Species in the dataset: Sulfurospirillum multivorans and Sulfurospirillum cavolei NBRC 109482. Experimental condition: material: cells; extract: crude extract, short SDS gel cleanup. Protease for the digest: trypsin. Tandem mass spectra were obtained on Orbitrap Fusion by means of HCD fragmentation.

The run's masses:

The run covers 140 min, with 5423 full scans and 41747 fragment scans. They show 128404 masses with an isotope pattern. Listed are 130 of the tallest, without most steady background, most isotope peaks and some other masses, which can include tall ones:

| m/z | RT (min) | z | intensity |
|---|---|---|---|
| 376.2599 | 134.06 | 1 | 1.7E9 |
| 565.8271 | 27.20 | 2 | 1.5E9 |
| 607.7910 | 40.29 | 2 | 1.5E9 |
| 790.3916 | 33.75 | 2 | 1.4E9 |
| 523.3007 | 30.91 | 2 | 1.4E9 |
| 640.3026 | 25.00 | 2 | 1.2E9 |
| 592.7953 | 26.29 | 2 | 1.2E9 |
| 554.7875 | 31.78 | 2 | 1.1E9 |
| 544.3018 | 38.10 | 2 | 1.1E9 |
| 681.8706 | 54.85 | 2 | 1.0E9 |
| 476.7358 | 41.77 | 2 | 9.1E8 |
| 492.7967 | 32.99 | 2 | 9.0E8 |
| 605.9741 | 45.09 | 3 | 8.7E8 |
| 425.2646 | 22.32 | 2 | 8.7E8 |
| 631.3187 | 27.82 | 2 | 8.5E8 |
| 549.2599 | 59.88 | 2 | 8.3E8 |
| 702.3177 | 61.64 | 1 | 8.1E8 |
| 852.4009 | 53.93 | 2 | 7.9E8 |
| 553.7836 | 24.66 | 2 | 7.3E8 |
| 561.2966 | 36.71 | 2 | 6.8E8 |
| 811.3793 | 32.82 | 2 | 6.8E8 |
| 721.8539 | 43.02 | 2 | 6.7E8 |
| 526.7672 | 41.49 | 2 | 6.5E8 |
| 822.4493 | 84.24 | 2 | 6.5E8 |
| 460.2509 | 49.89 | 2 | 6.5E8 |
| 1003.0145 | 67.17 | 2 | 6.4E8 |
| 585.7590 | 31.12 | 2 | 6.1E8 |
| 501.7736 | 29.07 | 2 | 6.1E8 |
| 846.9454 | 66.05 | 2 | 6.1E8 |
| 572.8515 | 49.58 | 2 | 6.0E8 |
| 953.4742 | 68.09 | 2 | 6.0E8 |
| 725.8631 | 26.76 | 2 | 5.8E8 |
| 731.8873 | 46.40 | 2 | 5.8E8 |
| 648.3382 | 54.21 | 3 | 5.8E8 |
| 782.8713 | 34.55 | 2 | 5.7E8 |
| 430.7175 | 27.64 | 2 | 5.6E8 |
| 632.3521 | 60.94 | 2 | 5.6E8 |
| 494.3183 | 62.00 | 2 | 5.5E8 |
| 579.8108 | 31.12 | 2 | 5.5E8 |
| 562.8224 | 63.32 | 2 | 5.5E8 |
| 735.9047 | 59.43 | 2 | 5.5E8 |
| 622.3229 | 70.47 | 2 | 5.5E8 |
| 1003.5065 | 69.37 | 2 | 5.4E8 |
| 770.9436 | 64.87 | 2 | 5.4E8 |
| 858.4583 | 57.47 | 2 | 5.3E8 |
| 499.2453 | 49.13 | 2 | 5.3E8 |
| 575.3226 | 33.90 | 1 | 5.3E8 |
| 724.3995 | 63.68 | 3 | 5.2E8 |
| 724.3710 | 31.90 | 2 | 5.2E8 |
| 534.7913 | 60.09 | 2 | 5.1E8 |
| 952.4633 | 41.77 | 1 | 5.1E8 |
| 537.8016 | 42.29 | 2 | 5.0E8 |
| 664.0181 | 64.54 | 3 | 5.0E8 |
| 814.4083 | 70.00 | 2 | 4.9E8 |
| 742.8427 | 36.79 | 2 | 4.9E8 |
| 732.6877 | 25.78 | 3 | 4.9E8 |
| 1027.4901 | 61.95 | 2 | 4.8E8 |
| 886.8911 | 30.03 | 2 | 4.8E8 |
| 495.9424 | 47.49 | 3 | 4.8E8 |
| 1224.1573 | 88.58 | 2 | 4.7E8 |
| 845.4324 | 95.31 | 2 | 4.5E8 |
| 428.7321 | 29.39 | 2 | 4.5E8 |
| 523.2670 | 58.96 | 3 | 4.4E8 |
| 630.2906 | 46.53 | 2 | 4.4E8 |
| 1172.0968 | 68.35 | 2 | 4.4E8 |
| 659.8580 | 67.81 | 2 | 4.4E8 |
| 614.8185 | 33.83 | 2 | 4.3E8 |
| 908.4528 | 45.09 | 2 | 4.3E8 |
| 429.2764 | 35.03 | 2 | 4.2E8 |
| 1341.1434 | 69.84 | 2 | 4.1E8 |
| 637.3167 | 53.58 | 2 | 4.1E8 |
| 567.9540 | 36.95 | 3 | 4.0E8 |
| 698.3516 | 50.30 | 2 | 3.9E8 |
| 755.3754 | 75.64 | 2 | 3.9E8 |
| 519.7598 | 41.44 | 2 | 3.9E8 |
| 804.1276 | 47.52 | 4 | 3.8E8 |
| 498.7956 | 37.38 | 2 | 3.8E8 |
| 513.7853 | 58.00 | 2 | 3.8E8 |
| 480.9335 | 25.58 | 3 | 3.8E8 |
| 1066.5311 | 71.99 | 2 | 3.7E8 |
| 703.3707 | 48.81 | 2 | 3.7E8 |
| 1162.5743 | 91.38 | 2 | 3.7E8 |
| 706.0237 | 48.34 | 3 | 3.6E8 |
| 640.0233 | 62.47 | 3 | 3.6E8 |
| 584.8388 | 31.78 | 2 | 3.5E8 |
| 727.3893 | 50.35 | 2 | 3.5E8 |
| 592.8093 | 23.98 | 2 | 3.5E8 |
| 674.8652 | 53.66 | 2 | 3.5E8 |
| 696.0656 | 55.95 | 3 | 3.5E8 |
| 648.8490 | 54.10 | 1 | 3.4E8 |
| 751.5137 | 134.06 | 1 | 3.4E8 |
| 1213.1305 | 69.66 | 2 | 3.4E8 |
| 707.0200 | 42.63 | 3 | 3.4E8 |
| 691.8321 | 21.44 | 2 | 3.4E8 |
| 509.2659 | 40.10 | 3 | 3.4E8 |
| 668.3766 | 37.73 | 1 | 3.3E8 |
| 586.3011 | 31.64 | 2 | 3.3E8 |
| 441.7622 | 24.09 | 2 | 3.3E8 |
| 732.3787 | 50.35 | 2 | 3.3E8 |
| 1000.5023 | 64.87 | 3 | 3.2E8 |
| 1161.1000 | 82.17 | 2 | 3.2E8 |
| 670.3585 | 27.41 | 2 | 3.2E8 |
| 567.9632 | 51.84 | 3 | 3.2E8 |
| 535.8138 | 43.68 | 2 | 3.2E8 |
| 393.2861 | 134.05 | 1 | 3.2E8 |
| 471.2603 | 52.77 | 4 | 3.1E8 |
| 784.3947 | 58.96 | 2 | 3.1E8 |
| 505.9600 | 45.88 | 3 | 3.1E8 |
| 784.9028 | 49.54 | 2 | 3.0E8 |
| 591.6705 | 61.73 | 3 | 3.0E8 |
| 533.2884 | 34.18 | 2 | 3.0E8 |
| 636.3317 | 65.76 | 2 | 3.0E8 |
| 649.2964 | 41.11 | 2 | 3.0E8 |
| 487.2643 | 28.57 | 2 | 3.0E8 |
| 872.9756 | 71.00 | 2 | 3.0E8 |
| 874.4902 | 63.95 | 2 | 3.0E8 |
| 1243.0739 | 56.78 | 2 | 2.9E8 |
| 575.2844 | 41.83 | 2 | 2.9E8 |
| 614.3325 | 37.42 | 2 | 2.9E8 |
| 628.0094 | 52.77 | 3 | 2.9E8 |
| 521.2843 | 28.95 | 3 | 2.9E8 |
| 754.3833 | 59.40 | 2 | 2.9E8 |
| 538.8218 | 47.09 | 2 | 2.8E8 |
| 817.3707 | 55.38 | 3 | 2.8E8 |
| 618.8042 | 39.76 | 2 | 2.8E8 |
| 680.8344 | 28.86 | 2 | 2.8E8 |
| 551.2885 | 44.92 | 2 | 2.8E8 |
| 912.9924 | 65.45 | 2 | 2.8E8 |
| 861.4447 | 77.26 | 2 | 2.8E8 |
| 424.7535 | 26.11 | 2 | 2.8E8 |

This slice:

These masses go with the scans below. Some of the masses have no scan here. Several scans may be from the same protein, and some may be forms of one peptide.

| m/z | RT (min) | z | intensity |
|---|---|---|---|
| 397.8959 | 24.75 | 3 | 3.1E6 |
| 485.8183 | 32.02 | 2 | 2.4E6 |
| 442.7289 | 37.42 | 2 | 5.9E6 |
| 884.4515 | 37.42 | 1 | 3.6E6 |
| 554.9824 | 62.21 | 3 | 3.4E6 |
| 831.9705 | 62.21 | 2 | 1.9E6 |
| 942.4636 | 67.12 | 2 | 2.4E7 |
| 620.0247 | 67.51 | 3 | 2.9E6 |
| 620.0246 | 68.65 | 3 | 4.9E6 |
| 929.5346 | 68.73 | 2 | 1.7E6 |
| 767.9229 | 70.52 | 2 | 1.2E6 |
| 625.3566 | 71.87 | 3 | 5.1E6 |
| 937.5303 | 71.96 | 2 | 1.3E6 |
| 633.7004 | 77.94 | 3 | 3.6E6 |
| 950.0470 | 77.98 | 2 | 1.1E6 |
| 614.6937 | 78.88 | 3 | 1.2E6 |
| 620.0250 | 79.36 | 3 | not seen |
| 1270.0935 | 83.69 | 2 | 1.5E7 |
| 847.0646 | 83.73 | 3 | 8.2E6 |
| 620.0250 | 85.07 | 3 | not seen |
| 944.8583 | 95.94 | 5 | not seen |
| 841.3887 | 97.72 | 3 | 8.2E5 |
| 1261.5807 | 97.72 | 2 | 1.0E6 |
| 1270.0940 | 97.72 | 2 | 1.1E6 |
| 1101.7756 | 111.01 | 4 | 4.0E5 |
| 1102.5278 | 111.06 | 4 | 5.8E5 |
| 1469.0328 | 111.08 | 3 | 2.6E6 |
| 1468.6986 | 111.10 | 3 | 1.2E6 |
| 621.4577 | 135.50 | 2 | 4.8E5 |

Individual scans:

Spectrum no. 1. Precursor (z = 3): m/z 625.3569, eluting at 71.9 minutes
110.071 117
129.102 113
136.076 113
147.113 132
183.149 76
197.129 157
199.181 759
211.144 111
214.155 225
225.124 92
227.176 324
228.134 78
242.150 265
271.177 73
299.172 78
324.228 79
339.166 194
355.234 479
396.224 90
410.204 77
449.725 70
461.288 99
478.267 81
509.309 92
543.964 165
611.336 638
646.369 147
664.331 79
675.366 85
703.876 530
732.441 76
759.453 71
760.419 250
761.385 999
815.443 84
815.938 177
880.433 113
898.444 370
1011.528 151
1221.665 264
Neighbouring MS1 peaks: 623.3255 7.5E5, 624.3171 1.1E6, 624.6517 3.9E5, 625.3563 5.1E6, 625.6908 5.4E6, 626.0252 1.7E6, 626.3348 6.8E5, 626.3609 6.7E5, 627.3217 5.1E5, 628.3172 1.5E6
Suggested sequence: IIQLGGAPLLHPADW(diox)LK
Probability: 90%
From: Ferritin-like protein (SMUL_1347, A0AA86DXX3)
Matched peaks: 761.385 y6+, 199.181 a2+, 611.336 y10++, 703.876 y13++, 355.234 b3+, 898.444 y7+, 227.176 b2+, 242.150 internal IQ, 1221.665 y10+, 760.419 y14++, 214.155 internal IQ-CO, 815.938 y15-NH3++, 1011.528 y8+, 147.113 y1+, 110.071 Imm-H, 880.433 y7-H2O+, 129.102 y1-H2O+, 211.144 internal PL, 461.288 internal PLLH, 675.366 y12++, 815.443 y15-H2O++, 478.267 y3+, 664.331 y5+, 324.228 internal PLL, 299.172 internal QLG, 228.134 internal LGG, 732.441 b8-H2O+, 183.149 internal PL-CO, 449.725 y7++

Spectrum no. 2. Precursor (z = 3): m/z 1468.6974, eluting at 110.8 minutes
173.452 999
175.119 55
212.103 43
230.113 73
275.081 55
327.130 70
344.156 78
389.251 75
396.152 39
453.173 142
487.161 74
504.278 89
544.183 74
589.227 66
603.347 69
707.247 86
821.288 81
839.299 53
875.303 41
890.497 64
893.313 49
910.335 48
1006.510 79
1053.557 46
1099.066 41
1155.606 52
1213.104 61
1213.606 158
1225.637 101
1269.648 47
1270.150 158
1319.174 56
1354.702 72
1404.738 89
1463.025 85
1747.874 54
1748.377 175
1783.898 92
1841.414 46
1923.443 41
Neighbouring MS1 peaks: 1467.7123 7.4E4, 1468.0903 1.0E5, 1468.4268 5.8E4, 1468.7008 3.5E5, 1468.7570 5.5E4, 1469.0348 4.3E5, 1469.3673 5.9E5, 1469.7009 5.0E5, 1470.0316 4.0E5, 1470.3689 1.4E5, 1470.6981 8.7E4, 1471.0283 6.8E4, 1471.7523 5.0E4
Suggested sequence: QTNC(cam)GYDAPNDFDVVAVLNDAIKGEQC(cam)AIATYSSIVDLTR
Probability: 90%
From: Ferritin-like protein (SMUL_1347, A0AA86DXX3)
Matched peaks: 1748.377 y32++ M+1, 1213.606 y22++ M+1, 1225.637 y11+, 504.278 y4+, 707.247 b6-NH3+, 1463.025 parent-NH3+++, 821.288 b7-H2O+, 1006.510 y18++, 344.156 b3+, 389.251 y3+, 487.161 b4-NH3+, 544.183 b5-NH3+, 230.113 b2+, 1354.702 y25++, 327.130 b3-NH3+, 603.347 y5+, 589.227 internal PNDFD, 890.497 y8+, 1213.104 y22++, 1319.174 y24++, 275.081 internal NC(cam), 175.119 y1+, 1747.874 y32++, 839.299 b7+, 893.313 b8-NH3+, 910.335 b8+, 1269.648 y23++, 1053.557 y9+, 212.103 b2-H2O+

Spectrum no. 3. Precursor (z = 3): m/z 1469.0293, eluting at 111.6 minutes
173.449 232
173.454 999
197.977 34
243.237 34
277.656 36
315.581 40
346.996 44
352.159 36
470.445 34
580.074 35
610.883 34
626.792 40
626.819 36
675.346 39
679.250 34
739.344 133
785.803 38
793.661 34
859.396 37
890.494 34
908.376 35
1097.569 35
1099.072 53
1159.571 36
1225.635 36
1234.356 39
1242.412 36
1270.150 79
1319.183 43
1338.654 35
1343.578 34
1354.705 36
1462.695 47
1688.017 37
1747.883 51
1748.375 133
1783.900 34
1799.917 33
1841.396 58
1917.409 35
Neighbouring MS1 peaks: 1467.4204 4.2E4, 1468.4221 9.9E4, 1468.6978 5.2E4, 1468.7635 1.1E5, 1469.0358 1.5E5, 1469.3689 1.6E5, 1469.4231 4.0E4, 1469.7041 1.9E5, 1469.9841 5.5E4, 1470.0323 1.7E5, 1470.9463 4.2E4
Suggested sequence: QTNC(cam)GYDAPN(deam)DFDVVAVLNDAIKGEQC(cam)AIATYSSIVDLTR
Probability: 45%
Close rivals: QTNC(cam)GYDAPNDFDVVAVLN(deam)DAIKGEQC(cam)AIATYSSIVDLTR (confidence 5%); QTNC(cam)GYDAPNDFDVVAVLNDAIKGEQ(deam)C(cam)AIATYSSIVDLTR (confidence 5%)
From: Ferritin-like protein (SMUL_1347, A0AA86DXX3), if the peptide is right
Matched peaks (top candidate): 1748.375 y32++, 1841.396 y34++, 1319.183 y24++, 1354.705 y25++, 1225.635 y11+, 1783.900 y33++, 890.494 y8+

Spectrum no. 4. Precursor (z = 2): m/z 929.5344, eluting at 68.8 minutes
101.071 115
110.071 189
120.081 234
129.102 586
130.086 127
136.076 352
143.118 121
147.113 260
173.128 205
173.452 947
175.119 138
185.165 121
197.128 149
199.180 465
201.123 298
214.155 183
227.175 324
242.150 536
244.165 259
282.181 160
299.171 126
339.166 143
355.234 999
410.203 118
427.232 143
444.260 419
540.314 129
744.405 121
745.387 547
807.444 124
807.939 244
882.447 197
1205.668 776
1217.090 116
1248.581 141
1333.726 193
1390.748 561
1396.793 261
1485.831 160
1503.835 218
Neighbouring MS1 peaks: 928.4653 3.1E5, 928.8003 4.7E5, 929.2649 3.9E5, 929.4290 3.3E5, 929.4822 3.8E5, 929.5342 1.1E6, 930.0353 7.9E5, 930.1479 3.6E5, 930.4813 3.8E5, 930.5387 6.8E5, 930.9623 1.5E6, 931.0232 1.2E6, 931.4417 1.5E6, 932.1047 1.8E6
Relative to scan 1, the neutral mass is about 15.99 Da lighter. Recurring here: scan 1's b2+, b3+ and y1+. Shifted by that mass: that scan's y6+ to 745.387, y7+ to 882.447, y10+ to 1205.668.
Suggested sequence: IIQLGGAPLLHPADW(ox)LK
Probability: 75%
From: Ferritin-like protein (SMUL_1347, A0AA86DXX3), if the peptide is right
Matched peaks: 355.234 b3+, 1205.668 y10+, 129.102 y1-H2O+, 1390.748 y13+, 745.387 y6+, 242.150 internal IQ, 199.180 a2+, 444.260 y3-H2O+, 227.175 b2+, 1396.793 b14+, 147.113 y1+, 807.939 y15-NH3++, 1503.835 y14+, 882.447 y7+, 1333.726 y12+, 110.071 Imm-H, 214.155 internal IQ-CO, 1485.831 y14-H2O+, 282.181 internal APL, 130.086 y1-NH3+, 299.171 internal QLG, 807.444 y15-H2O++, 101.071 Imm-Q

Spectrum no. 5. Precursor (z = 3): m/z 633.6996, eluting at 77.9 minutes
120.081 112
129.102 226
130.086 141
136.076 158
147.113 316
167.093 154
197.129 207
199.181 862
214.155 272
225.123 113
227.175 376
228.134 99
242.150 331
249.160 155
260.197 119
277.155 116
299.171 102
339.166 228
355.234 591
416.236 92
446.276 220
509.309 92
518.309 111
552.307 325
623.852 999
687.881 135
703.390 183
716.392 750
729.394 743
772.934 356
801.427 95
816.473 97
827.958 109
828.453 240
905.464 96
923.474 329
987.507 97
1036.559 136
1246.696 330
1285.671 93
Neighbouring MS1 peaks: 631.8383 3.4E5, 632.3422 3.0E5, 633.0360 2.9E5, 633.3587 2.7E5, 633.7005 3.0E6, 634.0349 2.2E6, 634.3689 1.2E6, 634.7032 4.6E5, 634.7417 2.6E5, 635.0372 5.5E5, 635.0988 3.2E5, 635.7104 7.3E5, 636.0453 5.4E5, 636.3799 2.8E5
Against scan 1, this peptide measures about 25.03 Da heavier. The peaks in common include that scan's b2+, b3+ and y1+. Shifted by that mass, divided by the ion's charge: scan 1's y7+ to 923.474, y8+ to 1036.559, y10+ to 1246.696, y10++ to 623.852, y12++ to 687.881.
Suggested sequence: IIQLGGAPLLH(cam)PADWLK
Probability: 90%
From: Ferritin-like protein (SMUL_1347, A0AA86DXX3)
Matched peaks: 623.852 y10++, 199.181 a2+, 716.392 y13++, 729.394 y6+, 355.234 b3+, 227.175 b2+, 772.934 y14++, 242.150 internal IQ, 1246.696 y10+, 923.474 y7+, 147.113 y1+, 214.155 internal IQ-CO, 828.453 y15-NH3++, 129.102 y1-H2O+, 446.276 y3+, 130.086 y1-NH3+, 1036.559 y8+, 687.881 y12++, 260.197 y2+, 518.309 internal PLLH(cam), 827.958 y15-H2O++, 299.171 internal QLG, 228.134 internal LGG, 905.464 y7-H2O+

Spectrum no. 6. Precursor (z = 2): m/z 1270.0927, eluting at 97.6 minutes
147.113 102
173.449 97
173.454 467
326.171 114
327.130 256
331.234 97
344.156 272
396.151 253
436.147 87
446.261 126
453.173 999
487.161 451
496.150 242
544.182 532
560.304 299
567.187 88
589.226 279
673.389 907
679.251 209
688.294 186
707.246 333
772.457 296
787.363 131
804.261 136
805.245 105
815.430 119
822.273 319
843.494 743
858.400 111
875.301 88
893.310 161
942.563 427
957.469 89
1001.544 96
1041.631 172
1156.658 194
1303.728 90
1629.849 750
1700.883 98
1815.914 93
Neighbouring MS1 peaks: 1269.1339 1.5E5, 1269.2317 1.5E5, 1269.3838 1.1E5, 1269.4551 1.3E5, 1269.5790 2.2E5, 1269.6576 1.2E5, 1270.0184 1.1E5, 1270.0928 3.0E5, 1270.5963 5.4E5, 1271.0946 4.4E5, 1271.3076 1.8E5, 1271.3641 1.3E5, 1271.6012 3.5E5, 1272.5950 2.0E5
Suggested sequence: QTNC(cam)GYDAPNDFDVVAVLNDAIK
Probability: 99%
From: Ferritin-like protein (SMUL_1347, A0AA86DXX3)
Matched peaks: 673.389 y6+, 1629.849 y15+, 843.494 y8+, 544.182 b5-NH3+, 487.161 b4-NH3+, 942.563 y9+, 707.246 b6-NH3+, 822.273 b7-NH3+, 560.304 y5+, 772.457 y7+, 589.226 internal PNDFD, 344.156 b3+, 327.130 b3-NH3+, 496.150 internal C(cam)GYD, 1156.658 y11+, 688.294 internal PNDFDV, 1041.631 y10+, 893.310 b8-NH3+, 446.261 y4+, 815.430 y15++, 147.113 y1+, 1700.883 y16+, 331.234 y3+, 1815.914 y17+, 1303.728 y12+

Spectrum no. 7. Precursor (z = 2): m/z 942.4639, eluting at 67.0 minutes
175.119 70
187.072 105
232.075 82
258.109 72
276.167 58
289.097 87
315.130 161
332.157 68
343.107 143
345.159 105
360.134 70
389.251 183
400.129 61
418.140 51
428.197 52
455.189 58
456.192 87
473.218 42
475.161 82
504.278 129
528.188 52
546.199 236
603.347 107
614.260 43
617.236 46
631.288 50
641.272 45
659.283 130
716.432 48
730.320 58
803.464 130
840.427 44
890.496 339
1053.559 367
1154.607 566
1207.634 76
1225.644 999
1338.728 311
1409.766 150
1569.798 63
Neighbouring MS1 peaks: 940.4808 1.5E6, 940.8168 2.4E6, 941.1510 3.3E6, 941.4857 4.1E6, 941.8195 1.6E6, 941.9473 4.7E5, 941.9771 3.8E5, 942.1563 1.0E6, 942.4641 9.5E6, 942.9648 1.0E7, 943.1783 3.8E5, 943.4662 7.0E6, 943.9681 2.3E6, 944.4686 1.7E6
Relative to scan 2, this peptide measures about 2520.16 Da lighter. The peaks in common include that scan's y1+, y3+, y4+, y5+, y8+, y9+ and y11+.
Suggested sequence: GEQC(cam)AIATYSSIVDLTR
Probability: 99%
From: Ferritin-like protein (SMUL_1347, A0AA86DXX3)
Matched peaks: 1225.644 y11+, 1154.607 y10+, 1053.559 y9+, 890.496 y8+, 1338.728 y12+, 546.199 b5+, 389.251 y3+, 315.130 b3+, 1409.766 y13+, 803.464 y7+, 659.283 b6+, 504.278 y4+, 603.347 y5+, 345.159 internal C(cam)AI, 187.072 b2+, 289.097 internal QC(cam), 475.161 b4+, 232.075 internal C(cam)A, 1207.634 y11-H2O+, 258.109 internal EQ, 360.134 internal QC(cam)A, 175.119 y1+, 1569.798 y14+, 400.129 internal EQC(cam)-H2O, 730.320 b7+, 276.167 y2+, 528.188 b5-H2O+, 418.140 internal EQC(cam), 631.288 a6+, 716.432 y6+, 641.272 b6-H2O+, 840.427 y15-H2O++, 473.218 internal QC(cam)AI

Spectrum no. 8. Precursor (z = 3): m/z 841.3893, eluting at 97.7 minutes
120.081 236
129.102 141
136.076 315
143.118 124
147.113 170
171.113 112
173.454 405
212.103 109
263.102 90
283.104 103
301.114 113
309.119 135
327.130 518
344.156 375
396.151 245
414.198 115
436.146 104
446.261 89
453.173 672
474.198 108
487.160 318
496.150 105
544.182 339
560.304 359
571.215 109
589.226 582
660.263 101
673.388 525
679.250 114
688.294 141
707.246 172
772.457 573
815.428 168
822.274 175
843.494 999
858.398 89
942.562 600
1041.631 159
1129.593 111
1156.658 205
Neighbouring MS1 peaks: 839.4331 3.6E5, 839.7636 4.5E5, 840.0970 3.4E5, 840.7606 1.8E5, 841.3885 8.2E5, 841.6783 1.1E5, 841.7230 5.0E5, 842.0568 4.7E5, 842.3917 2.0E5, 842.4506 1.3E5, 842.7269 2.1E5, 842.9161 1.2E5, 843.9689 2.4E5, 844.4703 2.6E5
Compared with scan 6, the neutral mass is about 17.02 Da lighter. Recurring here: scan 6's y5+, y6+, y7+, y8+, y9+, y10+, y11+ and y15++. Shifted by that mass: scan 6's b3+ to 327.130.
Suggested sequence: (pyro)-QTNC(cam)GYDAPNDFDVVAVLNDAIK
Probability: 99%
From: Ferritin-like protein (SMUL_1347, A0AA86DXX3)
Matched peaks: 843.494 y8+, 942.562 y9+, 589.226 internal PNDFD, 772.457 y7+, 673.388 y6+, 327.130 b3+, 560.304 y5+, 544.182 b5+, 487.160 b4+, 136.076 Imm-Y, 120.081 Imm-F, 1156.658 y11+, 822.274 b7+, 707.246 b6+, 147.113 y1+, 815.428 y15++, 1041.631 y10+, 129.102 y1-H2O+, 688.294 internal PNDFDV, 309.119 b3-H2O+, 143.118 internal VA-CO, 414.198 internal LNDA, 679.250 a6+, 301.114 internal NDA, 171.113 internal VA, 212.103 internal PN, 474.198 internal PNDF, 496.150 internal C(cam)GYD, 263.102 internal DF, 446.261 y4+

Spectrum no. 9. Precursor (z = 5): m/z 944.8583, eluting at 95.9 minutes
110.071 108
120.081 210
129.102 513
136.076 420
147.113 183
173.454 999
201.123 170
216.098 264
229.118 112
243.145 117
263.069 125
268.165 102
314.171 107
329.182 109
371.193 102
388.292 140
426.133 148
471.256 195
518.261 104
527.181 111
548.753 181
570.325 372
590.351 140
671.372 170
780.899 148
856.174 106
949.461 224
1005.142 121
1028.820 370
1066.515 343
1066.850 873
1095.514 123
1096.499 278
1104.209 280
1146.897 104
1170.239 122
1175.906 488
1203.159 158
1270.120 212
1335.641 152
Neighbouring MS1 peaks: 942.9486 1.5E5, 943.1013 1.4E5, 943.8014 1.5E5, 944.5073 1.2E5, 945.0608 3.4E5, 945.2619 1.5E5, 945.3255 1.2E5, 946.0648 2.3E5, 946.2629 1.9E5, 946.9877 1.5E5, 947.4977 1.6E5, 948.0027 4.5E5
Suggested sequence: NKDIVTYDM(ox)VSQILADEVMHEEDLQNLHDDITEFISDLKK
Probability: 90%
From: Ferritin-like protein (SMUL_1347, A0AA86DXX3)
Matched peaks: 1066.850 y27+++ M+1, 129.102 y1-H2O+, 1175.906 y30+++, 136.076 Imm-Y, 570.325 b5+, 1028.820 y26+++, 1066.515 y27+++, 1104.209 y28+++, 1096.499 b9+, 216.098 internal SQ, 949.461 b8+, 1270.120 y21++, 120.081 Imm-F, 471.256 b4+, 147.113 y1+, 548.753 b9++, 671.372 b6+, 201.123 internal VT, 1335.641 y22++, 780.899 y13++, 426.133 internal YDM(ox), 590.351 y5+, 388.292 y3+, 263.069 internal DM(ox), 1005.142 y25+++, 243.145 b2+, 229.118 internal DI, 527.181 internal TYDM(ox), 329.182 internal SQI, 110.071 Imm-H, 1146.897 y29+++

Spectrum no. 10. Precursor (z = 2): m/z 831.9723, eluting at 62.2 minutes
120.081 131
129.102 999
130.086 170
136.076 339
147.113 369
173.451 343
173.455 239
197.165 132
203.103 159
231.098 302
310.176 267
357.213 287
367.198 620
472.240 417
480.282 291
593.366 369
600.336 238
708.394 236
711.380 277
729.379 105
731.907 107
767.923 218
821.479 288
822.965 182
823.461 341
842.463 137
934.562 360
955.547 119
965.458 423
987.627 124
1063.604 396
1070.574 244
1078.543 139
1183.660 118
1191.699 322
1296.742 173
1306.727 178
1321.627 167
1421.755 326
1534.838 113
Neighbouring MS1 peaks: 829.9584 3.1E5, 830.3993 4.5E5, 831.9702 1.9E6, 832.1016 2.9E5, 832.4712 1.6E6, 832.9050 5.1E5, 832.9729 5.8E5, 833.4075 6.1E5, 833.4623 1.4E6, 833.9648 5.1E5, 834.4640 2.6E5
Suggested sequence: KIDDKEIIDLLGYK
Probability: 99%
From: Uncharacterized protein (SMUL_1487, A0AA86E2H6)
Matched peaks: 129.102 y1-H2O+, 367.198 y3+, 472.240 b4+, 1063.604 y9+, 593.366 y5+, 147.113 y1+, 934.562 y8+, 823.461 parent-NH3++, 136.076 Imm-Y, 1421.755 y12+, 1191.699 y10+, 480.282 y4+, 821.479 y7+, 357.213 b3+, 711.380 y12++, 310.176 y2+, 1070.574 b9+, 600.336 b5+, 708.394 y6+, 767.923 y13++, 822.965 parent-H2O++, 1306.727 y11+, 1296.742 b11+, 130.086 y1-NH3+, 842.463 b7+, 955.547 b8+, 1183.660 b10+, 1534.838 y13+, 729.379 b6+

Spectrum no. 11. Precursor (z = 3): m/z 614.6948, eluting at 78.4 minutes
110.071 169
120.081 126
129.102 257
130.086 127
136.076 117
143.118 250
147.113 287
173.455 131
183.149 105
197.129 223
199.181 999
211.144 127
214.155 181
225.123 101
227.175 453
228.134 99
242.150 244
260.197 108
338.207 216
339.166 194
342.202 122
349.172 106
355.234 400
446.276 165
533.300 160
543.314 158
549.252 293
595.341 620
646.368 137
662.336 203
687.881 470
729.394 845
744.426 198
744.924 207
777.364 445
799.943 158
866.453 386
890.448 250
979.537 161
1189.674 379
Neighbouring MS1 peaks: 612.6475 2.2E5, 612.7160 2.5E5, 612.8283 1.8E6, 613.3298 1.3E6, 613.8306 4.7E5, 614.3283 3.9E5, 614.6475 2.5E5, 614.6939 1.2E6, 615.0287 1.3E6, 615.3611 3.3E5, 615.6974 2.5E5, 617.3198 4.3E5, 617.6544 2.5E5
Relative to scan 5, the neutral mass is about 57.01 Da lighter. Recurring here: that scan's b2+, b3+, y1+, y2+, y3+ and y6+. Moved by the same mass, divided by the ion's charge: scan 5's y7+ to 866.453, y8+ to 979.537, y10+ to 1189.674, y10++ to 595.341, y13++ to 687.881.
Suggested sequence: IIQLGGAPLLHPADWLK
Probability: 99%
From: Ferritin-like protein (SMUL_1347, A0AA86DXX3)
Matched peaks: 199.181 a2+, 729.394 y6+, 595.341 y10++, 687.881 y13++, 227.175 b2+, 355.234 b3+, 866.453 y7+, 1189.674 y10+, 147.113 y1+, 129.102 y1-H2O+, 242.150 internal IQ, 338.207 b3-NH3+, 744.924 y14++ M+1, 744.426 y14++, 214.155 internal IQ-CO, 110.071 Imm-H, 446.276 y3+, 979.537 y8+, 799.943 y15-NH3++, 130.086 y1-NH3+, 211.144 internal PL, 260.197 y2+, 183.149 internal PL-CO, 228.134 internal LGG

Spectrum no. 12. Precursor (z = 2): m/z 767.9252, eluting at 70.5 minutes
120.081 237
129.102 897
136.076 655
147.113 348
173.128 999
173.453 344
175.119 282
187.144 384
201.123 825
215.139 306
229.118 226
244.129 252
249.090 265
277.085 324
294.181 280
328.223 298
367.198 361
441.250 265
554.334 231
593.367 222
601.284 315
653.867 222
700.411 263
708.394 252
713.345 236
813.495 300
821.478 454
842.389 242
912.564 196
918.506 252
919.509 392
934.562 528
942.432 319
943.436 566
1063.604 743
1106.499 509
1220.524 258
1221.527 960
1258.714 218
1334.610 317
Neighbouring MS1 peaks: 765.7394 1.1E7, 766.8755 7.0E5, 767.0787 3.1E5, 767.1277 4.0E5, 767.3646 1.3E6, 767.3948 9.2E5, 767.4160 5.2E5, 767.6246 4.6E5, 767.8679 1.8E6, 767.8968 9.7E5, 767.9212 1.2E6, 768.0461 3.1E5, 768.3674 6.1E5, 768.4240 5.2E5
Relative to scan 10, the neutral mass is about 128.09 Da lighter. The peaks in common include scan 10's y1+, y3+, y5+, y6+, y7+, y8+ and y9+. Shifted by that mass: that scan's b3+ to 229.118 (b2+ here), b6+ to 601.284 (b5+ here).
Suggested sequence: IDDKEIIDLLGYK
Probability: 99%
From: Uncharacterized protein (SMUL_1487, A0AA86E2H6)
Matched peaks: 129.102 y1-H2O+, 201.123 a2+, 1063.604 y9+, 136.076 Imm-Y, 934.562 y8+, 821.478 y7+, 367.198 y3+, 147.113 y1+, 601.284 b5+, 708.394 y6+, 229.118 b2+, 653.867 y11++, 593.367 y5+

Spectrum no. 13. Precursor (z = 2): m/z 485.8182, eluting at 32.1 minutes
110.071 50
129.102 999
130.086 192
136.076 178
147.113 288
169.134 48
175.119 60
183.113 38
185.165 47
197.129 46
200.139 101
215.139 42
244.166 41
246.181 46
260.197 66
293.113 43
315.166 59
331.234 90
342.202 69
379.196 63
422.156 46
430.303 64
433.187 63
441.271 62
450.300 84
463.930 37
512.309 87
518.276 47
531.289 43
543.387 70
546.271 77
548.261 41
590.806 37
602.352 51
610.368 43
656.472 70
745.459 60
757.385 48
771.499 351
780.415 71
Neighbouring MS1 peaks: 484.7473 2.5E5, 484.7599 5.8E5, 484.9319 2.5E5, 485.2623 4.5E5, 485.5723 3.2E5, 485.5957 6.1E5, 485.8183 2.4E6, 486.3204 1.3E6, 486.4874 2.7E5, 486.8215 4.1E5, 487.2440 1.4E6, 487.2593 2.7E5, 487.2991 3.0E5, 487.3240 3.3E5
Suggested sequence: AKDIIVALK
Probability: 99%
From: Uncharacterized protein (SMUL_1487, A0AA86E2H6)
Matched peaks: 129.102 y1-H2O+, 771.499 y7+, 147.113 y1+, 130.086 y1-NH3+, 200.139 b2+, 331.234 y3+, 450.300 y8++, 543.387 y5+, 656.472 y6+, 342.202 internal DII, 260.197 y2+, 430.303 y4+, 441.271 internal DIIV, 315.166 b3+, 183.113 b2-NH3+

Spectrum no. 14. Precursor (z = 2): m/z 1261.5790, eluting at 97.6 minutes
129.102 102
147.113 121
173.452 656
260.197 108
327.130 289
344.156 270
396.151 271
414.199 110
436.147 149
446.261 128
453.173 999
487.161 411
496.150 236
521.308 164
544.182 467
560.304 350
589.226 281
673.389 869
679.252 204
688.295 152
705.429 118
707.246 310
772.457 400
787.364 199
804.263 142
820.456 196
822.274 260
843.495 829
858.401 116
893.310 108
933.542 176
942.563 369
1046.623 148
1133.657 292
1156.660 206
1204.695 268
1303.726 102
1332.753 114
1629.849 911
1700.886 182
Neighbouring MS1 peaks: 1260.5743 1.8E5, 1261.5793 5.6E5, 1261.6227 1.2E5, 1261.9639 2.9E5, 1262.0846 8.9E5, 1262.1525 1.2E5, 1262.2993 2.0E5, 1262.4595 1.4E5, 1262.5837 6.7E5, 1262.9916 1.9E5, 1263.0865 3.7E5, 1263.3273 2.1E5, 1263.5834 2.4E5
Same neutral mass as scan 8, in a different charge state and at about the same time. The peaks in common include scan 8's y1+, y4+, y5+, y6+, y7+, y8+, y9+ and y11+.
Suggested sequence: (pyro)-QTNC(cam)GYDAPNDFDVVAVLNDAIK
Probability: 99%
From: Ferritin-like protein (SMUL_1347, A0AA86DXX3)
Matched peaks: 1629.849 y15+, 673.389 y6+, 843.495 y8+, 544.182 b5+, 487.161 b4+, 772.457 y7+, 942.563 y9+, 560.304 y5+, 707.246 b6+, 327.130 b3+, 589.226 internal PNDFD, 822.274 b7+, 496.150 internal C(cam)GYD, 1156.660 y11+, 679.252 a6+, 1700.886 y16+, 688.295 internal PNDFDV, 804.263 b7-H2O+, 446.261 y4+, 147.113 y1+, 414.199 internal LNDA, 260.197 y2+, 893.310 b8+, 129.102 y1-H2O+, 1303.726 y12+

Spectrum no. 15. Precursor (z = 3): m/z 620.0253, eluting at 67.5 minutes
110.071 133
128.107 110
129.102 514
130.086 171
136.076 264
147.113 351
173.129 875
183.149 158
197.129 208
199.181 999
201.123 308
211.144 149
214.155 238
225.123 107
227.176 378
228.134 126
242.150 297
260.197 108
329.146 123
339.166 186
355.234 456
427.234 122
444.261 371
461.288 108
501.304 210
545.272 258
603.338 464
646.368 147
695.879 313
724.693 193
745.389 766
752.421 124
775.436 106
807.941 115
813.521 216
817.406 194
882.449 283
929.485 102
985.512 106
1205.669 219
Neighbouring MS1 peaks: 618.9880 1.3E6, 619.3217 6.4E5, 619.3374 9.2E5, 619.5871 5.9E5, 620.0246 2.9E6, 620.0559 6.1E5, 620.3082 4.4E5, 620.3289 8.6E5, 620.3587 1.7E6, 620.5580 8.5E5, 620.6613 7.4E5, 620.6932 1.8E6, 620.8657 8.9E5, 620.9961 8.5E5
Against scan 11, the neutral mass is about 15.99 Da heavier. Shared peaks include that scan's b2+, b3+, y1+ and y2+. Shifted by that mass, divided by the ion's charge: that scan's y6+ to 745.389, y7+ to 882.449, y10+ to 1205.669, y10++ to 603.338, y13++ to 695.879.
Suggested sequence: IIQLGGAPLLHPADW(ox)LK
Probability: 65%
Close rivals: IIQLGGAPLLHP(ox)ADWLK (confidence 5%)
From: Ferritin-like protein (SMUL_1347, A0AA86DXX3), if the peptide is right
Matched peaks (top candidate): 199.181 a2+, 745.389 y6+, 129.102 y1-H2O+, 603.338 y10++, 355.234 b3+, 227.176 b2+, 444.261 y3-H2O+, 147.113 y1+, 695.879 y13++, 242.150 internal IQ, 882.449 y7+, 214.155 internal IQ-CO, 1205.669 y10+, 130.086 y1-NH3+, 183.149 internal PL-CO, 211.144 internal PL, 110.071 Imm-H, 228.134 internal LGG, 752.421 y14++, 807.941 y15-NH3++, 260.197 y2+, 461.288 internal PLLH

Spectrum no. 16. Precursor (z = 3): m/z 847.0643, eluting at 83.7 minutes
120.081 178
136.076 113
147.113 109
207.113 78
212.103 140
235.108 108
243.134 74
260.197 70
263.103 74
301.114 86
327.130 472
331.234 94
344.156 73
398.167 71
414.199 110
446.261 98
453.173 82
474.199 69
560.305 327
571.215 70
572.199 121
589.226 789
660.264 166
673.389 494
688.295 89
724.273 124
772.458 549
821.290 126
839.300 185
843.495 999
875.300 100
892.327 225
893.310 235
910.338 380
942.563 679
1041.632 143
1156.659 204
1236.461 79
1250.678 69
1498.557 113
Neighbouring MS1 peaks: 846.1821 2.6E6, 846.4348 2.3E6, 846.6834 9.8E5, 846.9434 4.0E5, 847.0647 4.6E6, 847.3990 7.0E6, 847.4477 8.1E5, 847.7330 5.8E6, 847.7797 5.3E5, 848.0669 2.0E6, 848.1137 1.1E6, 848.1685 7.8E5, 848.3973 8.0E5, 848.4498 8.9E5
The same neutral mass as scan 6, at another charge, but 14 min earlier. Recurring here: that scan's y4+, y5+, y6+, y7+, y8+, y9+, y10+ and y11+.
Suggested sequence: QTNC(cam)GYDAPNDFDVVAVLNDAIK
Probability: 99%
From: Ferritin-like protein (SMUL_1347, A0AA86DXX3)
Matched peaks: 843.495 y8+, 589.226 internal PNDFD, 942.563 y9+, 772.458 y7+, 673.389 y6+, 327.130 b3-NH3+, 910.338 b8+, 560.305 y5+, 893.310 b8-NH3+, 892.327 b8-H2O+, 1156.659 y11+, 839.300 b7+, 120.081 Imm-F, 1041.632 y10+, 212.103 b2-H2O+, 821.290 b7-H2O+, 724.273 b6+, 136.076 Imm-Y, 1498.557 b13+, 414.199 internal LNDA, 147.113 y1+, 235.108 internal DF-CO, 446.261 y4+, 331.234 y3+, 688.295 internal PNDFDV, 301.114 internal NDA, 1236.461 b11+, 263.103 internal DF, 344.156 b3+, 398.167 internal DAPN, 260.197 y2+, 474.199 internal PNDF

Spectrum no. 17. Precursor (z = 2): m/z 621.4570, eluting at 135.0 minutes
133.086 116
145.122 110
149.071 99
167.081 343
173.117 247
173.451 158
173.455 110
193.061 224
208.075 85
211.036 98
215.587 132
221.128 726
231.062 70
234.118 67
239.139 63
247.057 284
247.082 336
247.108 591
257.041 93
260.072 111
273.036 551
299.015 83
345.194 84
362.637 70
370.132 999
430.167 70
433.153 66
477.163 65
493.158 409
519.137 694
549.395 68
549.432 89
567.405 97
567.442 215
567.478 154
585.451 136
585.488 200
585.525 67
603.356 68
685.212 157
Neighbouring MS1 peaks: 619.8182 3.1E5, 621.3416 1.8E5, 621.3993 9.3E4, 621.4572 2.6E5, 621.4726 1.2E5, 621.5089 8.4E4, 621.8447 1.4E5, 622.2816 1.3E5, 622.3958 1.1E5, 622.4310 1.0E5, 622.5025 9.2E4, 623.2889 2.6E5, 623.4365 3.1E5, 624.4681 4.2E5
Suggested sequence: not identified

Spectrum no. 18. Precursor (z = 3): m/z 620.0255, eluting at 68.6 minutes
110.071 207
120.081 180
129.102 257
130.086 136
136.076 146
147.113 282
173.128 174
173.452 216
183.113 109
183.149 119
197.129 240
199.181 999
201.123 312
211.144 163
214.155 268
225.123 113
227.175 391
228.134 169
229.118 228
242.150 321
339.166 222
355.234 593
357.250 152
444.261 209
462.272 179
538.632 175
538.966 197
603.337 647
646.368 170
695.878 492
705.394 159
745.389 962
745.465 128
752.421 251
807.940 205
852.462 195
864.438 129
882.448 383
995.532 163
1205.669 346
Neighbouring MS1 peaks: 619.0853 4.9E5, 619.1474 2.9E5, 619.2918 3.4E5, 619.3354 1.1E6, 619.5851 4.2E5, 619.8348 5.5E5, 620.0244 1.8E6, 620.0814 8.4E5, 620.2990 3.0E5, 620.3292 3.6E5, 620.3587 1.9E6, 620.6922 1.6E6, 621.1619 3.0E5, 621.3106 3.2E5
Against scan 11, this peptide measures about 15.99 Da heavier. Shared peaks include scan 11's b2+, b3+ and y1+. Moved by the same mass: that scan's y3+ to 462.272, y6+ to 745.389, y7+ to 882.448, y8+ to 995.532, y10+ to 1205.669.
Suggested sequence: IIQLGGAPLLHPADW(ox)LK
Probability: 75%
From: Ferritin-like protein (SMUL_1347, A0AA86DXX3), if the peptide is right
Matched peaks: 199.181 a2+, 745.389 y6+, 603.337 y10++, 355.234 b3+, 695.878 y13++, 227.175 b2+, 882.448 y7+, 1205.669 y10+, 242.150 internal IQ, 147.113 y1+, 214.155 internal IQ-CO, 129.102 y1-H2O+, 752.421 y14++, 444.261 y3-H2O+, 110.071 Imm-H, 807.940 y15-NH3++, 462.272 y3+, 228.134 internal LGG, 995.532 y8+, 211.144 internal PL, 130.086 y1-NH3+, 864.438 y7-H2O+, 183.149 internal PL-CO

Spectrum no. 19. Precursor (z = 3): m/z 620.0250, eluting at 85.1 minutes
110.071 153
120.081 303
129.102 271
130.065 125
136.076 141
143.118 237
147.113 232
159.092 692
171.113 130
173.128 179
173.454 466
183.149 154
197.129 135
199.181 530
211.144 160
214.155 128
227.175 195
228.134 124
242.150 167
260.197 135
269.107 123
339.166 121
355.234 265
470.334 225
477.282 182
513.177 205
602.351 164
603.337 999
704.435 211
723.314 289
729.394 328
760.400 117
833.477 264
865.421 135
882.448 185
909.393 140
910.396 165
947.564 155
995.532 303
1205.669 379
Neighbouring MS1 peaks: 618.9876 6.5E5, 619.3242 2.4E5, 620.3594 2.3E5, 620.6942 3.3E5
Compared with scan 11, the neutral mass is about 15.99 Da heavier. The peaks in common include scan 11's b2+, b3+, y1+, y2+ and y6+. Moved by the same mass, divided by the ion's charge: scan 11's y7+ to 882.448, y8+ to 995.532, y10+ to 1205.669, y10++ to 603.337.
Suggested sequence: IIQLGGAPLLH(ox)PADWLK
Probability: 90%
From: Ferritin-like protein (SMUL_1347, A0AA86DXX3)
Matched peaks: 603.337 y10++, 159.092 Imm-W, 199.181 a2+, 1205.669 y10+, 729.394 y6+, 995.532 y8+, 129.102 y1-H2O+, 355.234 b3+, 143.118 internal LG-CO, 147.113 y1+, 227.175 b2+, 882.448 y7+, 477.282 internal PLLH(ox), 242.150 internal IQ, 211.144 internal PL, 183.149 internal PL-CO, 110.071 Imm-H, 865.421 y7-NH3+, 260.197 y2+, 171.113 internal LG, 214.155 internal IQ-CO, 228.134 internal LGG

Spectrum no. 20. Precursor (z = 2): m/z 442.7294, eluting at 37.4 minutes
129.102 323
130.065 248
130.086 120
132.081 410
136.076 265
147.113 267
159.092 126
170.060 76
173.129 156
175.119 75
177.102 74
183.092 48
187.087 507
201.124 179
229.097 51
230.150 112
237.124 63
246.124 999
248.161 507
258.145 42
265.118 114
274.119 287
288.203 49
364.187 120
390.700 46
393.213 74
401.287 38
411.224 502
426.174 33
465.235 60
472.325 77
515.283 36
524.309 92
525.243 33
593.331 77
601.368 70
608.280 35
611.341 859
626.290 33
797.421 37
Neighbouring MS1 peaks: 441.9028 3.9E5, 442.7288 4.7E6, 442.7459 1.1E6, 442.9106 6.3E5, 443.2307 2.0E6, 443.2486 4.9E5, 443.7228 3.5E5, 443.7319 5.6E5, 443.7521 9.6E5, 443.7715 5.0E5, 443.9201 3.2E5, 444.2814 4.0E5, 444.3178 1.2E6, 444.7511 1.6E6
Suggested sequence: SWSIYTK
Probability: 99%
From: Uncharacterized protein (SMUL_1487, A0AA86E2H6)
Matched peaks: 246.124 a2+, 611.341 y5+, 248.161 y2+, 411.224 y3+, 129.102 y1-H2O+, 274.119 b2+, 147.113 y1+, 136.076 Imm-Y, 201.124 internal SI, 173.129 internal SI-CO, 159.092 Imm-W, 364.187 internal SIY, 130.086 y1-NH3+, 265.118 internal YT, 230.150 y2-H2O+, 524.309 y4+, 593.331 y5-H2O+, 393.213 y3-H2O+, 237.124 internal YT-CO, 465.235 internal SIYT, 390.700 y6-NH3++, 797.421 y6+

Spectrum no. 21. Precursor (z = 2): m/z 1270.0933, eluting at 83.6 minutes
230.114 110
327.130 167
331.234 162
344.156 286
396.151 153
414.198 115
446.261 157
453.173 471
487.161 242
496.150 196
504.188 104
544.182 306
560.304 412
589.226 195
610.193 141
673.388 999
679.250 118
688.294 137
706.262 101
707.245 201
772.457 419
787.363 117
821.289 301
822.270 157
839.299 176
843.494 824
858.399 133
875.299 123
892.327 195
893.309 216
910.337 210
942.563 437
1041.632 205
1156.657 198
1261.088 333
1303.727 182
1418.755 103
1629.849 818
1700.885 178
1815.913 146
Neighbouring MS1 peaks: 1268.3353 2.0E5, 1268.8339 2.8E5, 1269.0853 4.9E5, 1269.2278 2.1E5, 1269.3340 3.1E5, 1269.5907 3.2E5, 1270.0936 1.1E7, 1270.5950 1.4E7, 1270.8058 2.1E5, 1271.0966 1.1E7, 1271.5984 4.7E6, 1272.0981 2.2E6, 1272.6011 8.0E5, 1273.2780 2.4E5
The same neutral mass as scan 16, in a different charge state and at about the same time. The peaks in common include that scan's y4+, y5+, y6+, y7+, y8+, y9+, y10+ and y11+.
Suggested sequence: QTNC(cam)GYDAPNDFDVVAVLNDAIK
Probability: 99%
From: Ferritin-like protein (SMUL_1347, A0AA86DXX3)
Matched peaks: 673.388 y6+, 843.494 y8+, 1629.849 y15+, 942.563 y9+, 772.457 y7+, 560.304 y5+, 1261.088 parent-H2O++, 544.182 b5-NH3+, 821.289 b7-H2O+, 344.156 b3+, 487.161 b4-NH3+, 893.309 b8-NH3+, 910.337 b8+, 1041.632 y10+, 707.245 b6-NH3+, 1156.657 y11+, 496.150 internal C(cam)GYD, 589.226 internal PNDFD, 892.327 b8-H2O+, 1303.727 y12+, 1700.885 y16+, 839.299 b7+, 327.130 b3-NH3+, 331.234 y3+, 446.261 y4+, 822.270 b7-NH3+, 1815.913 y17+, 688.294 internal PNDFDV, 414.198 internal LNDA, 230.114 b2+, 504.188 b4+, 1418.755 y13+, 706.262 b6-H2O+

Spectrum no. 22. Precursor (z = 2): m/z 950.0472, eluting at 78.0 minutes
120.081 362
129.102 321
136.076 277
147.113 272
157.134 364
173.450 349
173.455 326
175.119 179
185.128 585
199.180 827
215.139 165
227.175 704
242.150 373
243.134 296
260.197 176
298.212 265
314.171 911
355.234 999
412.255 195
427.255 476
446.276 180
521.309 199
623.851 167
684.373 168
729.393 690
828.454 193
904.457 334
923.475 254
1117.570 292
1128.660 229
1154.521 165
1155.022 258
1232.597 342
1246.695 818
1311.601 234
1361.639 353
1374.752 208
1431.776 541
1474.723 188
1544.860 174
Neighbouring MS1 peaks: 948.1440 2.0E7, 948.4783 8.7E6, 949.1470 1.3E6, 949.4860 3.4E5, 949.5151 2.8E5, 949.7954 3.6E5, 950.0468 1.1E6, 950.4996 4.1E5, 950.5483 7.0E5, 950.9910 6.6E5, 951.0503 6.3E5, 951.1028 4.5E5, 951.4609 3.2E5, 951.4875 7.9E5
Same neutral mass as scan 5, in a different charge state and at about the same time. Shared peaks include that scan's b3+, y1+, y2+, y3+, y6+, y7+, y10+ and y10++.
Suggested sequence: IIQLGGAPLLH(cam)PADWLK
Probability: 90%
From: Ferritin-like protein (SMUL_1347, A0AA86DXX3)
Matched peaks: 355.234 b3+, 199.180 a2+, 1246.695 y10+, 227.175 b2+, 729.393 y6+, 1431.776 y13+, 242.150 internal IQ, 129.102 y1-H2O+, 147.113 y1+, 923.475 y7+, 1374.752 y12+, 412.255 internal IQLG, 828.454 y15-NH3++, 446.276 y3+, 260.197 y2+, 1544.860 y14+, 623.851 y10++

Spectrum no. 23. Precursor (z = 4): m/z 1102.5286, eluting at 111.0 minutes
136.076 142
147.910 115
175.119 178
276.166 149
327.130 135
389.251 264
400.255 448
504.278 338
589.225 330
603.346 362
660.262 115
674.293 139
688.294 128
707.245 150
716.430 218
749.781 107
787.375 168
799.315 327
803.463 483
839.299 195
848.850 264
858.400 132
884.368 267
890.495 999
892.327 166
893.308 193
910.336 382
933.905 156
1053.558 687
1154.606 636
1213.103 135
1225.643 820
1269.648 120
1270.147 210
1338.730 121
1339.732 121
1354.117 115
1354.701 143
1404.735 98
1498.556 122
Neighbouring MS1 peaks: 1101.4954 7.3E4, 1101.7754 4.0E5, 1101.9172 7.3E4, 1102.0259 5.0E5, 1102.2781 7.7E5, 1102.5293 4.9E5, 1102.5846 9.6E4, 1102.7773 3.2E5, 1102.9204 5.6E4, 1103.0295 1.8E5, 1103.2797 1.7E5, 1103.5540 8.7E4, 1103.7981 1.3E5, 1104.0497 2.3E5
Suggested sequence: QTNC(cam)GYDAPNDFDVVAVLNDAIKGEQC(cam)AIATYSSIVDLTR isolated at M+3
Probability: 90%
From: Ferritin-like protein (SMUL_1347, A0AA86DXX3)
Matched peaks: 890.495 y8+, 1225.643 y11+, 1053.558 y9+, 1154.606 y10+, 803.463 y7+, 910.336 b8+, 603.346 y5+, 504.278 y4+, 589.225 internal PNDFD, 389.251 y3+, 716.430 y6+, 1270.147 y23++ M+1, 839.299 b7+, 893.308 b8-NH3+, 175.119 y1+, 892.327 b8-H2O+, 707.245 b6-NH3+, 276.166 y2+, 1354.701 y25++, 136.076 Imm-Y, 327.130 b3-NH3+, 1213.103 y22++, 688.294 internal PNDFDV, 1498.556 b13+, 1339.732 y12+ M+1, 1338.730 y12+, 1269.648 y23++, 1354.117 b25++

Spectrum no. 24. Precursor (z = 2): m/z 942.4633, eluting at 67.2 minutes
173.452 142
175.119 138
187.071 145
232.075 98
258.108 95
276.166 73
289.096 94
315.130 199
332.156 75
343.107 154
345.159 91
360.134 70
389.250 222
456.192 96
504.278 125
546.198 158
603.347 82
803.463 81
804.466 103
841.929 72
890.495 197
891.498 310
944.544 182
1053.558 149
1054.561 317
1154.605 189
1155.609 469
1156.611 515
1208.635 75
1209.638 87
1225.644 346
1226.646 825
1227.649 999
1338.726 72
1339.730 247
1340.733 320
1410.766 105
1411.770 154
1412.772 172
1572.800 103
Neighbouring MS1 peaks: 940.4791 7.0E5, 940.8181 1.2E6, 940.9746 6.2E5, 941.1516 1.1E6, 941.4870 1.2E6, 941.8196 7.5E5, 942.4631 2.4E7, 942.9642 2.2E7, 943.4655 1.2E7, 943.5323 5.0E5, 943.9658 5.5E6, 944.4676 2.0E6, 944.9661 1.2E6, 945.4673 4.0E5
The same precursor as scan 7 and at about the same time. Recurring here: that scan's y4+, y5+, y7+, y8+, y9+, y10+, y11+ and y12+.
Suggested sequence: GEQC(cam)AIATYSSIVDLTR
Probability: 99%
From: Ferritin-like protein (SMUL_1347, A0AA86DXX3)
Matched peaks: 1225.644 y11+, 389.250 y3+, 315.130 b3+, 890.495 y8+, 1154.605 y10+, 546.198 b5+, 1053.558 y9+, 187.071 b2+, 175.119 y1+, 504.278 y4+, 345.159 internal C(cam)AI, 603.347 y5+, 803.463 y7+, 276.166 y2+, 1338.726 y12+, 360.134 internal QC(cam)A

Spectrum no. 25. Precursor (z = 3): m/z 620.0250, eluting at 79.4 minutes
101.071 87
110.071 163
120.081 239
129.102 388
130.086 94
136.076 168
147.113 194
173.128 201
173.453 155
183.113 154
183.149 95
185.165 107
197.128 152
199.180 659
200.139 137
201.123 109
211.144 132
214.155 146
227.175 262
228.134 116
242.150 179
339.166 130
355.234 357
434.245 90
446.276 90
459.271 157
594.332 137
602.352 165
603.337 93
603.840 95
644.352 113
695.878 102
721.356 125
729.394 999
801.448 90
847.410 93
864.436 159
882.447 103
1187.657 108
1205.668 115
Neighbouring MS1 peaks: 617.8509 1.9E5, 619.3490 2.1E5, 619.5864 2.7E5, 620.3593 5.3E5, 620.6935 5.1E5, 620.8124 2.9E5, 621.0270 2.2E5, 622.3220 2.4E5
Same precursor as scan 19, but 6 min earlier. Recurring here: scan 19's b2+, b3+, y1+, y6+, y7+, y10+ and y10++.
Suggested sequence: IIQLGGAPLLH(ox)PADWLK
Probability: 90%
From: Ferritin-like protein (SMUL_1347, A0AA86DXX3)
Matched peaks: 729.394 y6+, 199.180 a2+, 129.102 y1-H2O+, 355.234 b3+, 227.175 b2+, 147.113 y1+, 242.150 internal IQ, 110.071 Imm-H, 864.436 y7-H2O+, 214.155 internal IQ-CO, 594.332 y10-H2O++, 211.144 internal PL, 228.134 internal LGG, 1205.668 y10+, 1187.657 y10-H2O+, 882.447 y7+, 695.878 y13++, 603.840 y10++ M+1, 183.149 internal PL-CO, 130.086 y1-NH3+, 603.337 y10++, 446.276 y3+, 101.071 Imm-Q

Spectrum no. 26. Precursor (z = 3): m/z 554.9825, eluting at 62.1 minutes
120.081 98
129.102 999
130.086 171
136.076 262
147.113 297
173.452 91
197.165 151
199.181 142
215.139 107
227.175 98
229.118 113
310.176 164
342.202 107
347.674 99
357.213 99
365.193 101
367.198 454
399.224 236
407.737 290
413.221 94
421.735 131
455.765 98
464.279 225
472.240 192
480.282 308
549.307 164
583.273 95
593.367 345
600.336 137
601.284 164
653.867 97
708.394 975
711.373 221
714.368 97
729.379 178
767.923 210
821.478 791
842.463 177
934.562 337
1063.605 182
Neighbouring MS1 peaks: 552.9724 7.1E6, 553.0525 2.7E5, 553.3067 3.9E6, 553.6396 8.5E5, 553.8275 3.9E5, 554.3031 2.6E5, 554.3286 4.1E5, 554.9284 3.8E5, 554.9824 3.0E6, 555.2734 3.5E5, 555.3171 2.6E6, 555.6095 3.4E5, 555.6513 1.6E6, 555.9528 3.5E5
The same neutral mass as scan 10, in a different charge state and at about the same time. Recurring here: that scan's y3+, y4+, y5+, y6+, y7+, y8+, y9+ and y13++.
Suggested sequence: KIDDKEIIDLLGYK
Probability: 99%
From: Uncharacterized protein (SMUL_1487, A0AA86E2H6)
Matched peaks: 129.102 y1-H2O+, 708.394 y6+, 821.478 y7+, 367.198 y3+, 593.367 y5+, 934.562 y8+, 480.282 y4+, 147.113 y1+, 136.076 Imm-Y, 399.224 internal DLLG, 767.923 y13++, 472.240 b4+, 1063.605 y9+, 729.379 b6+, 842.463 b7+, 130.086 y1-NH3+, 310.176 y2+, 549.307 parent-NH3+++, 199.181 internal II-CO, 600.336 b5+, 421.735 b7++, 229.118 internal ID, 342.202 internal IID, 365.193 b6++, 357.213 b3+, 227.175 internal II, 653.867 y11++, 413.221 b7-NH3++

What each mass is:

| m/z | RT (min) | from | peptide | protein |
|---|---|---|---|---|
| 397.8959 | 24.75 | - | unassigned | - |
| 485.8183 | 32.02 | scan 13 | AKDIIVALK | Uncharacterized protein (A0AA86E2H6) |
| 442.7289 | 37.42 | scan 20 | SWSIYTK | Uncharacterized protein (A0AA86E2H6) |
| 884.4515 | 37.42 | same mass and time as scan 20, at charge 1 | SWSIYTK | Uncharacterized protein (A0AA86E2H6) |
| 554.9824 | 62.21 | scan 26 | KIDDKEIIDLLGYK | Uncharacterized protein (A0AA86E2H6) |
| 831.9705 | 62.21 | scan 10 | KIDDKEIIDLLGYK | Uncharacterized protein (A0AA86E2H6) |
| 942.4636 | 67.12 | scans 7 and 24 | GEQC(cam)AIATYSSIVDLTR | Ferritin-like protein (A0AA86DXX3) |
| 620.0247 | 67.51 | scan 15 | IIQLGGAPLLHPADW(ox)LK (uncertain) | Ferritin-like protein (A0AA86DXX3), if the peptide is right |
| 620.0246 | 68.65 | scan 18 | IIQLGGAPLLHPADW(ox)LK (uncertain) | Ferritin-like protein (A0AA86DXX3), if the peptide is right |
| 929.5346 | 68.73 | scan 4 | IIQLGGAPLLHPADW(ox)LK (uncertain) | Ferritin-like protein (A0AA86DXX3), if the peptide is right |
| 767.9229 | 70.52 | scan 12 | IDDKEIIDLLGYK | Uncharacterized protein (A0AA86E2H6) |
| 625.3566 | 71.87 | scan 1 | IIQLGGAPLLHPADW(diox)LK | Ferritin-like protein (A0AA86DXX3) |
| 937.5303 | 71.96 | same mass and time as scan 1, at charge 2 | IIQLGGAPLLHPADW(diox)LK | Ferritin-like protein (A0AA86DXX3) |
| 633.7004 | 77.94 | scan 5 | IIQLGGAPLLH(cam)PADWLK | Ferritin-like protein (A0AA86DXX3) |
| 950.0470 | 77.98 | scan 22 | IIQLGGAPLLH(cam)PADWLK | Ferritin-like protein (A0AA86DXX3) |
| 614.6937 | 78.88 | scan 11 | IIQLGGAPLLHPADWLK | Ferritin-like protein (A0AA86DXX3) |
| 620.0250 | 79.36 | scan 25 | IIQLGGAPLLH(ox)PADWLK | Ferritin-like protein (A0AA86DXX3) |
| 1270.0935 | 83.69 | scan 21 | QTNC(cam)GYDAPNDFDVVAVLNDAIK | Ferritin-like protein (A0AA86DXX3) |
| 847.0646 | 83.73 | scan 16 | QTNC(cam)GYDAPNDFDVVAVLNDAIK | Ferritin-like protein (A0AA86DXX3) |
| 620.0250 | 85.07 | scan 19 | IIQLGGAPLLH(ox)PADWLK | Ferritin-like protein (A0AA86DXX3) |
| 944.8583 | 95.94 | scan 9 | NKDIVTYDM(ox)VSQILADEVMHEEDLQNLHDDITEFISDLKK | Ferritin-like protein (A0AA86DXX3) |
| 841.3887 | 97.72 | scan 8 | (pyro)-QTNC(cam)GYDAPNDFDVVAVLNDAIK | Ferritin-like protein (A0AA86DXX3) |
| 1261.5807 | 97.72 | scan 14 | (pyro)-QTNC(cam)GYDAPNDFDVVAVLNDAIK | Ferritin-like protein (A0AA86DXX3) |
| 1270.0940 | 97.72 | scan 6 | QTNC(cam)GYDAPNDFDVVAVLNDAIK | Ferritin-like protein (A0AA86DXX3) |
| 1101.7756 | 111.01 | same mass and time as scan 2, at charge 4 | QTNC(cam)GYDAPNDFDVVAVLNDAIKGEQC(cam)AIATYSSIVDLTR | Ferritin-like protein (A0AA86DXX3) |
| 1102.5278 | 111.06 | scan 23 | QTNC(cam)GYDAPNDFDVVAVLNDAIKGEQC(cam)AIATYSSIVDLTR isolated at M+3 | Ferritin-like protein (A0AA86DXX3) |
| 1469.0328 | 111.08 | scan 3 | QTNC(cam)GYDAPN(deam)DFDVVAVLNDAIKGEQC(cam)AIATYSSIVDLTR (only a guess) | Ferritin-like protein (A0AA86DXX3), if the peptide is right |
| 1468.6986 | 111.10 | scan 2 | QTNC(cam)GYDAPNDFDVVAVLNDAIKGEQC(cam)AIATYSSIVDLTR | Ferritin-like protein (A0AA86DXX3) |
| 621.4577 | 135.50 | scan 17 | unassigned | - |

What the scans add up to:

- Scans 1, 2, 5, 6, 7, 8, 9, 11, 14, 16, 19, 21, 22, 23, 24 and 25: 5 peptides of Ferritin-like protein (SMUL_1347, A0AA86DXX3). These scans cover residues 72-168 of its 171 residues. Scans 3, 4, 15 and 18 may belong here too.
- Scans 10, 12, 13, 20 and 26: 4 peptides of Uncharacterized protein (SMUL_1487, A0AA86E2H6). These scans cover residues 18-26, 69-82 and 89-95 of its 147 residues.